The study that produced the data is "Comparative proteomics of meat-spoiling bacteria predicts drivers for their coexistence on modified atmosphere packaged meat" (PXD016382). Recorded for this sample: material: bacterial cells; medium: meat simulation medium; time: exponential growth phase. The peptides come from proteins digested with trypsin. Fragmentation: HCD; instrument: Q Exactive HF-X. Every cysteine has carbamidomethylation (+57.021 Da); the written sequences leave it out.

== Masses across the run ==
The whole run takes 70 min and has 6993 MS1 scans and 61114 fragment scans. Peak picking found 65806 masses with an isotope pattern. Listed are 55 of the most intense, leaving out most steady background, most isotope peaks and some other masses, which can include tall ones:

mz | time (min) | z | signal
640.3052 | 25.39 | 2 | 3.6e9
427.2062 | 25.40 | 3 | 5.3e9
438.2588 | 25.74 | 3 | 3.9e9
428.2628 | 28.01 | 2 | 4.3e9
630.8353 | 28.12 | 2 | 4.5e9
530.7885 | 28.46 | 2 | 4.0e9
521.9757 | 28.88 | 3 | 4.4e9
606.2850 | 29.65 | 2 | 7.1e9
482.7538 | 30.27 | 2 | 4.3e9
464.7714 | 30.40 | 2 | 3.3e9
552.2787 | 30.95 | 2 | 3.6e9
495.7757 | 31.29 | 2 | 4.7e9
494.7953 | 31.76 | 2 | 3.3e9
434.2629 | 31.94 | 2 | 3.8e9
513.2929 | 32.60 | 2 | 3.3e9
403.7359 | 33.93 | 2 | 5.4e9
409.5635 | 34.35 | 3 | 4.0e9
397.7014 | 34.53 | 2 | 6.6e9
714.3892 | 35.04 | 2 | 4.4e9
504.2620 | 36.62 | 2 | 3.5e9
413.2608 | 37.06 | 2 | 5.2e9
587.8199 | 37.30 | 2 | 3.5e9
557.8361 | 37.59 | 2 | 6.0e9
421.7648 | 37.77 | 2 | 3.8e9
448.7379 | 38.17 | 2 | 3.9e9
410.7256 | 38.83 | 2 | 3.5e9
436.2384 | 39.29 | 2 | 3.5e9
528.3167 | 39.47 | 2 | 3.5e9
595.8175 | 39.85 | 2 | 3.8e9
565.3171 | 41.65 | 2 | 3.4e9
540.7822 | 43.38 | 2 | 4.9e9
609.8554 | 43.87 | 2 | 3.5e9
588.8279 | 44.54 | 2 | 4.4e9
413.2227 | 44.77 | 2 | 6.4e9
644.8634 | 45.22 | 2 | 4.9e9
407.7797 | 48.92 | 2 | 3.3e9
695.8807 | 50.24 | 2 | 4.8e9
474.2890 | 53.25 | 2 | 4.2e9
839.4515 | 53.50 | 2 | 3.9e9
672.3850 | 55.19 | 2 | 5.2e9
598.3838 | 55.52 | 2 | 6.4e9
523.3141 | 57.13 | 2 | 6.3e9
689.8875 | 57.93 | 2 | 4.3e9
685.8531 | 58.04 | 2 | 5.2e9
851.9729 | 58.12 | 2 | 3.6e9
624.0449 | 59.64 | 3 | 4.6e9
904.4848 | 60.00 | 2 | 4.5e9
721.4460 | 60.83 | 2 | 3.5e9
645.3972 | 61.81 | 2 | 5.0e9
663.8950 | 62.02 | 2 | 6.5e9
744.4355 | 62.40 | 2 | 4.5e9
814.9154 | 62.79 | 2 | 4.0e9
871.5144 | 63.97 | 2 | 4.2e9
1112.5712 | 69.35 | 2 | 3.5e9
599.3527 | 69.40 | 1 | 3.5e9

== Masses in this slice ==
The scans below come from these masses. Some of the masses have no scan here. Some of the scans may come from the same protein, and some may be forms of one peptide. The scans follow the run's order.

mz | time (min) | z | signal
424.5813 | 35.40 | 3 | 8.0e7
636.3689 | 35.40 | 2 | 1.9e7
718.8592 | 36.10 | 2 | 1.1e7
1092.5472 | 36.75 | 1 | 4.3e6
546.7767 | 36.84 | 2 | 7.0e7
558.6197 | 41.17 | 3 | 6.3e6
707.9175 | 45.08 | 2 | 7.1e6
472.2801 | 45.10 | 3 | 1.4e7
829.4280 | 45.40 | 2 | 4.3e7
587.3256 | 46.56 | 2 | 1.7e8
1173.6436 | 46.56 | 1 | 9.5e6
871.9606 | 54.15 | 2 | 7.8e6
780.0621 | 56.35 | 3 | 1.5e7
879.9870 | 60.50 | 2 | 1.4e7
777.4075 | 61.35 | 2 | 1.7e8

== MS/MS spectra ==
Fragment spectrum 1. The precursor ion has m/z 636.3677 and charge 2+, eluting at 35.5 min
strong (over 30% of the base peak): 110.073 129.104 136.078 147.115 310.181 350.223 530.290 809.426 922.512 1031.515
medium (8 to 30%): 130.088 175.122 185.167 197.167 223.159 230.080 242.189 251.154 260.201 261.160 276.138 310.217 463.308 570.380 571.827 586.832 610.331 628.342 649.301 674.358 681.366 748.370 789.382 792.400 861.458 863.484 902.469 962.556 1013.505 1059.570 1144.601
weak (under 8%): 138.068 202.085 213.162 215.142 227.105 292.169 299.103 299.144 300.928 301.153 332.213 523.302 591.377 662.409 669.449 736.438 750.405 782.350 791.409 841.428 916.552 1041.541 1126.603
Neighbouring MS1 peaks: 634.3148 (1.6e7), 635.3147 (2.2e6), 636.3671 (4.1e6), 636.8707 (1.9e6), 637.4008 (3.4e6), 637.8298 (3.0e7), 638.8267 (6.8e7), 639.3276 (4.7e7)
What each peak is: 110.073 immonium H, 129.104 y1-H2O, 130.088 y1-NH3, 136.078 immonium Y, 147.115 y1, 185.167 a2, 202.085 internal-SGG, 213.162 b2, 223.159 internal-LH-CO, 251.154 internal-LH, 292.169 y2-H2O, 301.153 internal-SGGV, 310.181 y2, 332.213 b3-H2O, 350.223 b3, 463.308 b4, 530.290 y10++, 586.832 y11++, 610.331 y6, 662.409 b6, 681.366 y7, 791.409 y8-H2O, 792.400 y8-NH3, 809.426 y8, 863.484 b9, 922.512 y9, 962.556 b10, 1059.570 y10
Suggested sequence: VLHIQASGGVYK [99%]
Source protein: FMN dependent NADH:quinone oxidoreductase (azoR, A0A2R7ZZ54)

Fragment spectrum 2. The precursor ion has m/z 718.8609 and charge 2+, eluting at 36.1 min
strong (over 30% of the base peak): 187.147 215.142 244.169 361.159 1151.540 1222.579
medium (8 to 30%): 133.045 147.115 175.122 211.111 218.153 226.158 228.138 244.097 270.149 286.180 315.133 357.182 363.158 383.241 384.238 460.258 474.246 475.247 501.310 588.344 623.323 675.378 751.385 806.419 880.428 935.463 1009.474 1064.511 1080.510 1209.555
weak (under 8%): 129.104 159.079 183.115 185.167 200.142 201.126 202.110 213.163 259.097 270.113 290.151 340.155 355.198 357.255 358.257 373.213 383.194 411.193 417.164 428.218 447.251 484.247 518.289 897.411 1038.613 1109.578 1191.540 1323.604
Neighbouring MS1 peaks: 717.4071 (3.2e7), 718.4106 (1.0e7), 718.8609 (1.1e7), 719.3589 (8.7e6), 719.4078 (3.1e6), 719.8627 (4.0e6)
What each peak is: 129.104 y1-H2O, 147.115 y1, 159.079 internal-AS, 187.147 a2, 200.142 y2-H2O, 201.126 y2-NH3, 215.142 b2, 218.153 y2, 259.097 internal-EE, 286.180 b3, 373.213 b4, 484.247 b5-H2O, 501.310 y5, 588.344 y6, 675.378 y7, 806.419 y8, 935.463 y9, 1064.511 y10, 1151.540 y11, 1222.579 y12
Suggested sequence: TLASEEMSSPSVAK [99%]
Source protein: Phosphotransferase (CKN69_08410, A0A2R7ZZV2)
Apparently also in the isolation window: INEAEEQYGLDR (2+, m/z 718.85): 175.122 y1, 228.138 b2, 290.151 y2, 357.182 b3, 428.218 b4, 460.258 y4, 623.323 y5, 751.385 y6, 880.428 y7, 1009.474 y8, 1080.510 y9, 1209.555 y10, 1323.604 y11

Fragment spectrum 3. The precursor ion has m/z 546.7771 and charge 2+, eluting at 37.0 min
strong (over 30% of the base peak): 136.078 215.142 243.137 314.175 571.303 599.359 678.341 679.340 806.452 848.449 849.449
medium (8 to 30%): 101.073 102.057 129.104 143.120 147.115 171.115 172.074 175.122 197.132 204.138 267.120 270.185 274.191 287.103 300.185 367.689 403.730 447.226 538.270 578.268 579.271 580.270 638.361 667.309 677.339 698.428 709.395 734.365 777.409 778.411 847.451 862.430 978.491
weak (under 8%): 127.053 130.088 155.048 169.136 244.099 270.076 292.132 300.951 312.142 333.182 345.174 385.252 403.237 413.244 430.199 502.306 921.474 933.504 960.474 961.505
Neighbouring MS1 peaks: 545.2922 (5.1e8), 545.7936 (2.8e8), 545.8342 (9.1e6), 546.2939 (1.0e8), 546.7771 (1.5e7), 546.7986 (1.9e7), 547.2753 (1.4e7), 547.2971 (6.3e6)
What each peak is: 101.073 immonium Q, 129.104 y1-H2O, 130.088 y1-NH3, 136.078 immonium Y, 147.115 y1, 155.048 b2-NH3, 172.074 b2, 270.076 b3-NH3, 287.103 b3, 403.730 y7++, 538.270 parent-NH3++, 638.361 y5, 709.395 y6, 806.452 y7, 921.474 y8
Suggested sequence: GNDPASQYLK [90%]
Source protein: FMN dependent NADH:quinone oxidoreductase (azoR, A0A2R7ZZ54)
Apparently also in the isolation window: LEAVVMNEGK (2+, m/z 545.29): 204.138 y2, 243.137 b2, 314.175 b3, 333.182 y3, 413.244 b4, 447.226 y4, 578.268 y5, 677.339 y6, 847.451 y8

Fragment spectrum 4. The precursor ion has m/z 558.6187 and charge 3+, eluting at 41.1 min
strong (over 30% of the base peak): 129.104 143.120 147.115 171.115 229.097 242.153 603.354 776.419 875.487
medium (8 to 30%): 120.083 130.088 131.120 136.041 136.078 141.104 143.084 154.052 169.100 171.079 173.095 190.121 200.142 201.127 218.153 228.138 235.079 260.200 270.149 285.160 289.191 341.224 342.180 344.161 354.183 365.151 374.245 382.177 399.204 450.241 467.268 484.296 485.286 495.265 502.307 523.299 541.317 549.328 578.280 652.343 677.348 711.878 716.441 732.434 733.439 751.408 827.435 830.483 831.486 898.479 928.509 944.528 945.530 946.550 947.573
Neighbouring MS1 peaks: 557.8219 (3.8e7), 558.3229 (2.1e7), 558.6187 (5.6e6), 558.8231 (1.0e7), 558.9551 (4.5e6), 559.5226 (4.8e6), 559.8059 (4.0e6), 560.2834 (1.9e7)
What each peak is: 120.083 immonium F, 129.104 y1-H2O, 130.088 y1-NH3, 136.078 immonium Y, 147.115 y1, 171.079 b2-CH4SO, 200.142 y2-H2O, 201.127 y2-NH3, 218.153 y2, 235.079 b2, 289.191 y3, 523.299 y5, 652.343 y6, 711.878 y13-NH3++, 751.408 y7, 898.479 y8
Suggested sequence: SM[Oxidation]QVADKFVEAYAAK [99%]
Source protein: FMN dependent NADH:quinone oxidoreductase (azoR, A0A2R7ZZ54)
Apparently also in the isolation window: GLNNITQNLK (2+, m/z 557.82): 171.115 b2, 260.200 y2, 285.160 b3, 374.245 y3, 399.204 b4, 502.307 y4, 603.354 y5, 716.441 y6, 830.483 y7, 944.528 y8

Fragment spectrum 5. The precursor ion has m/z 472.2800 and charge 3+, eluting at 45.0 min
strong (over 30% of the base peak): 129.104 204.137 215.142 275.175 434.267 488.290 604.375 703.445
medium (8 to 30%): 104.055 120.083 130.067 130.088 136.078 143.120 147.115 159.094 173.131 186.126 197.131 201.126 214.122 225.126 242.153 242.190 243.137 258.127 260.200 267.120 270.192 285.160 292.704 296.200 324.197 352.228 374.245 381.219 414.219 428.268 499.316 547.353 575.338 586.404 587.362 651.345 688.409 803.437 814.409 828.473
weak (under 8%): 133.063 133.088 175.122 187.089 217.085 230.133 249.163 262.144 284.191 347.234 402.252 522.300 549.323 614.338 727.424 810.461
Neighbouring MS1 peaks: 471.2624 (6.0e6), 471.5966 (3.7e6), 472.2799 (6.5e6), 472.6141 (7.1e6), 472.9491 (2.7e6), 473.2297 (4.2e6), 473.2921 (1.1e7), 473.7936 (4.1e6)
What each peak is: 129.104 y1-H2O, 130.088 y1-NH3, 147.115 y1, 159.094 immonium W, 186.126 y2-H2O, 204.137 y2, 242.190 b2, 275.175 y3, 285.160 internal-NVA, 296.200 b3-NH3, 374.245 y4, 488.290 y5, 587.362 y6, 688.409 y7, 727.424 b6, 803.437 y8, 810.461 b7-H2O, 828.473 b7
Suggested sequence: LKAWIDTVNVAGK [99%]
Source protein: FMN dependent NADH:quinone oxidoreductase (azoR, A0A2R7ZZ54)

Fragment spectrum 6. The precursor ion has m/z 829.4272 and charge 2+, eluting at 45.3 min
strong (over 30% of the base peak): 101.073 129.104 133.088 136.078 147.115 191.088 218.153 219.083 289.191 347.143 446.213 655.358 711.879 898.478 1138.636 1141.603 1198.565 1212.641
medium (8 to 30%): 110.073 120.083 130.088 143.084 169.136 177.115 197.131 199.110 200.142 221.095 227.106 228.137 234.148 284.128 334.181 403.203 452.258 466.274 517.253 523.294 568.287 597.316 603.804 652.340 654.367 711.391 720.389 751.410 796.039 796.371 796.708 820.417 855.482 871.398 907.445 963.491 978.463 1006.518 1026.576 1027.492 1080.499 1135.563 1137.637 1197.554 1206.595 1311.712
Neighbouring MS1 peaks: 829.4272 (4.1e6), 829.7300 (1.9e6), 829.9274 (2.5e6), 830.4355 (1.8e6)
Compared with scan 4, this peptide measures about 15.99 Da lighter. Shared peaks include scan 4's y1, y2, y3, y5, y6, y7 and y8. Shifted by that mass: that scan's b2 to 219.083.
What each peak is: 101.073 immonium Q, 120.083 immonium F, 129.104 y1-H2O, 130.088 y1-NH3, 136.078 immonium Y, 143.084 internal-AA, 147.115 y1, 191.088 a2, 200.142 y2-H2O, 218.153 y2, 219.083 b2, 228.137 internal-QV, 289.191 y3, 347.143 b3, 446.213 b4, 452.258 y4, 517.253 b5, 523.294 y5, 568.287 b10++, 603.804 b11++, 652.340 y6, 711.391 y13-H2O++, 711.879 y13-NH3++, 720.389 y13++, 751.410 y7, 820.417 parent-H2O++, 898.478 y8, 907.445 b8, 1006.518 b9, 1026.576 y9, 1135.563 b10, 1141.603 y10, 1206.595 b11, 1212.641 y11, 1311.712 y12
Suggested sequence: SMQVADKFVEAYAAK [99%]
Source protein: FMN dependent NADH:quinone oxidoreductase (azoR, A0A2R7ZZ54)

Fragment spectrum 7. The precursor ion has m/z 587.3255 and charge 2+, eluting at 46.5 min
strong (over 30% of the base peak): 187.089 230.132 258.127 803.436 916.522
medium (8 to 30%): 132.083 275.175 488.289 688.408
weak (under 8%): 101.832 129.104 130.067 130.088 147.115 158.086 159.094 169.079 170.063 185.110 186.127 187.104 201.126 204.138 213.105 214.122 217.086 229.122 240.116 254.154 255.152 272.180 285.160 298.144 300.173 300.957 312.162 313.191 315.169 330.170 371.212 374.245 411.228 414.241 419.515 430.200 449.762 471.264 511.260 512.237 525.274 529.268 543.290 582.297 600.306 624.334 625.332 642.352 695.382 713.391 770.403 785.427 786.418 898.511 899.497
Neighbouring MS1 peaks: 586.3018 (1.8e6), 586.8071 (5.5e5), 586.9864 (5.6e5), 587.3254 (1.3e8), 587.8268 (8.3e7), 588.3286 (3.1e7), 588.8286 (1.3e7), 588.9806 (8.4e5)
Compared with scan 5, the neutral mass is about 241.18 Da lighter. The peaks in common include that scan's y1, y2, y3, y4, y5, y7 and y8.
What each peak is: 129.104 y1-H2O, 130.088 y1-NH3, 147.115 y1, 159.094 immonium W, 186.127 y2-H2O, 201.126 internal-TV, 204.138 y2, 214.122 internal-VN, 217.086 internal-DT, 229.122 internal-ID, 230.132 a2, 240.116 b2-H2O, 258.127 b2, 272.180 internal-WI-CO, 275.175 y3, 285.160 internal-NVA, 300.173 internal-WI, 312.162 internal-IDT-H2O, 313.191 internal-VNV, 315.169 internal-TVN, 330.170 internal-IDT, 371.212 b3, 374.245 y4, 414.241 internal-TVNV, 430.200 internal-DTVN, 449.762 y9-H2O++, 471.264 y5-NH3, 488.289 y5, 543.290 y10-NH3++, 688.408 y7, 785.427 y8-H2O, 803.436 y8, 898.511 y9-H2O, 899.497 y9-NH3, 916.522 y9
Suggested sequence: AWIDTVNVAGK [99%]
Source protein: FMN dependent NADH:quinone oxidoreductase (azoR, A0A2R7ZZ54)

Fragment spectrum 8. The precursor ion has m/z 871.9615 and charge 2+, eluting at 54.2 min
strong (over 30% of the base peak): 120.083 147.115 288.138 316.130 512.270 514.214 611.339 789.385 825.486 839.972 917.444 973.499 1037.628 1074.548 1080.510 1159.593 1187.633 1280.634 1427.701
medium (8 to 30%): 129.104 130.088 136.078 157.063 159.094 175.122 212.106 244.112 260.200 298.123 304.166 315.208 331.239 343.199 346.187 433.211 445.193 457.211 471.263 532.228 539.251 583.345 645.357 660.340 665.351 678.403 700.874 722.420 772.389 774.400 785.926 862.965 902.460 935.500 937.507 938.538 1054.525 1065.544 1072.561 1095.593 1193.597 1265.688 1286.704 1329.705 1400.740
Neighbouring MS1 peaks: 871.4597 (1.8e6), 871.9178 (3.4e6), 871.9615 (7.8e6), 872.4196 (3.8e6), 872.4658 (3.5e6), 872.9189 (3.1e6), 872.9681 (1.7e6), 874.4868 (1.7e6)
What each peak is: 159.094 immonium W, 175.122 y1, 346.187 y3, 457.211 b5, 539.251 b6-NH3, 645.357 y5, 774.400 y6, 902.460 y7, 973.499 y8, 1074.548 y9, 1187.633 y10, 1286.704 y11
Suggested sequence: IGNGDVLTAQEWLNGR [99%]
Source protein: Phosphotransferase (CKN69_08410, A0A2R7ZZV2)

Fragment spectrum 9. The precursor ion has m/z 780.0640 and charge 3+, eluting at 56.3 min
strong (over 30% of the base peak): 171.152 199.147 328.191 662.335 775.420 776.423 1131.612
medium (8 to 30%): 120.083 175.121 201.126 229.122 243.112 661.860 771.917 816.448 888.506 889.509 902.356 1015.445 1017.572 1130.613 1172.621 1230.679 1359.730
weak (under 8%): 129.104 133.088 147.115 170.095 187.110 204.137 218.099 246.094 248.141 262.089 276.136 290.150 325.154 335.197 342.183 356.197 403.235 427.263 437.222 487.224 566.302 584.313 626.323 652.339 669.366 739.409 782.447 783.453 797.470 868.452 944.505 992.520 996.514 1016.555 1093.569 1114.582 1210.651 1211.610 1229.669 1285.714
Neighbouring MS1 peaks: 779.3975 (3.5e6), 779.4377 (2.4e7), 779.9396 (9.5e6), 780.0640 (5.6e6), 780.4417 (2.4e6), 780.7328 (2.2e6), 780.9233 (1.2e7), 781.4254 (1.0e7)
What each peak is: 120.083 immonium F, 129.104 y1-H2O, 147.115 y1, 335.197 y3, 626.323 y5, 739.409 y6, 776.423 y13++, 868.452 y7, 902.356 b7, 996.514 y8, 1015.445 b8, 1210.651 y10
Suggested sequence: FHEMNQDILTLQEIYQSTK [90%]
Source protein: Phosphotransferase (CKN69_08410, A0A2R7ZZV2)
Apparently also in the isolation window: VVEVNQLLPQFDR (2+, m/z 778.94): 175.121 y1, 199.147 b2, 290.150 y2, 328.191 b3, 427.263 b4, 437.222 y3, 662.335 y5, 669.366 b6, 775.420 y6, 782.447 b7, 888.506 y7, 1130.613 y9

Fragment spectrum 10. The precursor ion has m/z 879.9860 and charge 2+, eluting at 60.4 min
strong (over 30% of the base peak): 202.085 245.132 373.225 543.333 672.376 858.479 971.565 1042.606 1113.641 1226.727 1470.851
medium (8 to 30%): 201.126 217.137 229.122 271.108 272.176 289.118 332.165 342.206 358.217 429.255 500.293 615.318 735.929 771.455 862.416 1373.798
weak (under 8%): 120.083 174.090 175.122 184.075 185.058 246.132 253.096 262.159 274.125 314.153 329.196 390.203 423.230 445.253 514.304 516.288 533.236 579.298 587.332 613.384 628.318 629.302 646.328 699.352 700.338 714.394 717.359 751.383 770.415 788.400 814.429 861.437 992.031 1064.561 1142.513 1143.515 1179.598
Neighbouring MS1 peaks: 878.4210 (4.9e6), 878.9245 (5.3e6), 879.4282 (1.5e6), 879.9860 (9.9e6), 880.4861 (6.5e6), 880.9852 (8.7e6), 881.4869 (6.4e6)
What each peak is: 120.083 immonium F, 174.090 a2, 175.122 y1, 184.075 b2-H2O, 185.058 b2-NH3, 201.126 internal-LS, 202.085 b2, 217.137 internal-PF-CO, 229.122 internal-VE, 245.132 internal-PF, 271.108 b3-H2O, 272.176 y2, 289.118 b3, 314.153 internal-SPF-H2O, 332.165 internal-SPF, 358.217 internal-PFL, 373.225 y3, 429.255 internal-PFLA, 445.253 internal-SPFL, 500.293 internal-PFLAA, 543.333 y5, 628.318 b6-H2O, 629.302 b6-NH3, 646.328 b6, 672.376 y6, 699.352 b7-H2O, 700.338 b7-NH3, 735.929 y14++, 788.400 b8, 858.479 y8, 971.565 y9, 1042.606 y10, 1113.641 y11, 1226.727 y12, 1373.798 y13, 1470.851 y14
Suggested sequence: NSSPFLAALSVEGITPR [99%]
Source protein: Phosphotransferase (CKN69_08410, A0A2R7ZZV2)

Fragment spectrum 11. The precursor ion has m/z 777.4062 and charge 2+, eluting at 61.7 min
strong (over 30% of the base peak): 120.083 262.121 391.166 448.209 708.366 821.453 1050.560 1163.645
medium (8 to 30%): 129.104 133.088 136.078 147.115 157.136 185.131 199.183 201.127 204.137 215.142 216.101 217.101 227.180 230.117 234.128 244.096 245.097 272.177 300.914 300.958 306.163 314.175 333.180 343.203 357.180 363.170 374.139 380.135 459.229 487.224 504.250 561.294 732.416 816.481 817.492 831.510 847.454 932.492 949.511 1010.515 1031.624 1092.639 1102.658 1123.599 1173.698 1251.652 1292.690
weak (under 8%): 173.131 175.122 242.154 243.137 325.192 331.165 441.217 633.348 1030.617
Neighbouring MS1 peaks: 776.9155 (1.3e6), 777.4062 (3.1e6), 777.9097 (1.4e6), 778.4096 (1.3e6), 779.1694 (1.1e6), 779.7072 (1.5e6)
What each peak is: 120.083 immonium F, 129.104 y1-H2O, 147.115 y1, 215.142 internal-LT, 216.101 internal-NE-CO, 230.117 internal-TQ, 234.128 a2, 242.154 internal-QL, 243.137 internal-EL, 244.096 internal-NE, 245.097 b2-NH3, 262.121 b2, 325.192 internal-LTQ-H2O, 333.180 y3, 343.203 internal-LTQ, 357.180 internal-NEL, 363.170 a3, 374.139 b3-NH3, 391.166 b3, 448.209 y4, 487.224 b4-NH3, 504.250 b4, 561.294 y5, 708.366 y6, 821.453 y7, 932.492 y8-NH3, 949.511 y8, 1050.560 y9, 1163.645 y10, 1292.690 y11
Suggested sequence: FNELTQLFLDADK [99%]
Source protein: FMN dependent NADH:quinone oxidoreductase (azoR, A0A2R7ZZ54)

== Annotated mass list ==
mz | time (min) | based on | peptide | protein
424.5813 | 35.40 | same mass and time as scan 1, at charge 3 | VLHIQASGGVYK | azoR
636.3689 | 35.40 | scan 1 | VLHIQASGGVYK | azoR
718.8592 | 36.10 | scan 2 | TLASEEMSSPSVAK | Phosphotransferase (A0A2R7ZZV2)
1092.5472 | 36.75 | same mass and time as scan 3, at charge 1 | GNDPASQYLK | azoR
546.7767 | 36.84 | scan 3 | GNDPASQYLK | azoR
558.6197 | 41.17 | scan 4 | SM[Oxidation]QVADKFVEAYAAK | azoR
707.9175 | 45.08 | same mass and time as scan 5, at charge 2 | LKAWIDTVNVAGK | azoR
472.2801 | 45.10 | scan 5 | LKAWIDTVNVAGK | azoR
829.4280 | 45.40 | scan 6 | SMQVADKFVEAYAAK | azoR
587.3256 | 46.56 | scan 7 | AWIDTVNVAGK | azoR
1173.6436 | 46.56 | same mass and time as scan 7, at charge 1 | AWIDTVNVAGK | azoR
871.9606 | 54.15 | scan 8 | IGNGDVLTAQEWLNGR | Phosphotransferase (A0A2R7ZZV2)
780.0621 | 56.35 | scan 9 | FHEMNQDILTLQEIYQSTK | Phosphotransferase (A0A2R7ZZV2)
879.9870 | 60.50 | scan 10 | NSSPFLAALSVEGITPR | Phosphotransferase (A0A2R7ZZV2)
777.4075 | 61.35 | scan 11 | FNELTQLFLDADK | azoR

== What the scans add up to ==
- Scans 1, 3, 4, 5, 6, 7 and 11: 6 peptides of FMN dependent NADH:quinone oxidoreductase (azoR, A0A2R7ZZ54). These scans cover residues 19-33, 83-95, 111-123 and 141-162 of its 206 residues.
- Scans 2, 8, 9 and 10: 4 peptides of Phosphotransferase (CKN69_08410, A0A2R7ZZV2). These scans cover residues 36-52, 59-88 and 243-261 of its 263 residues.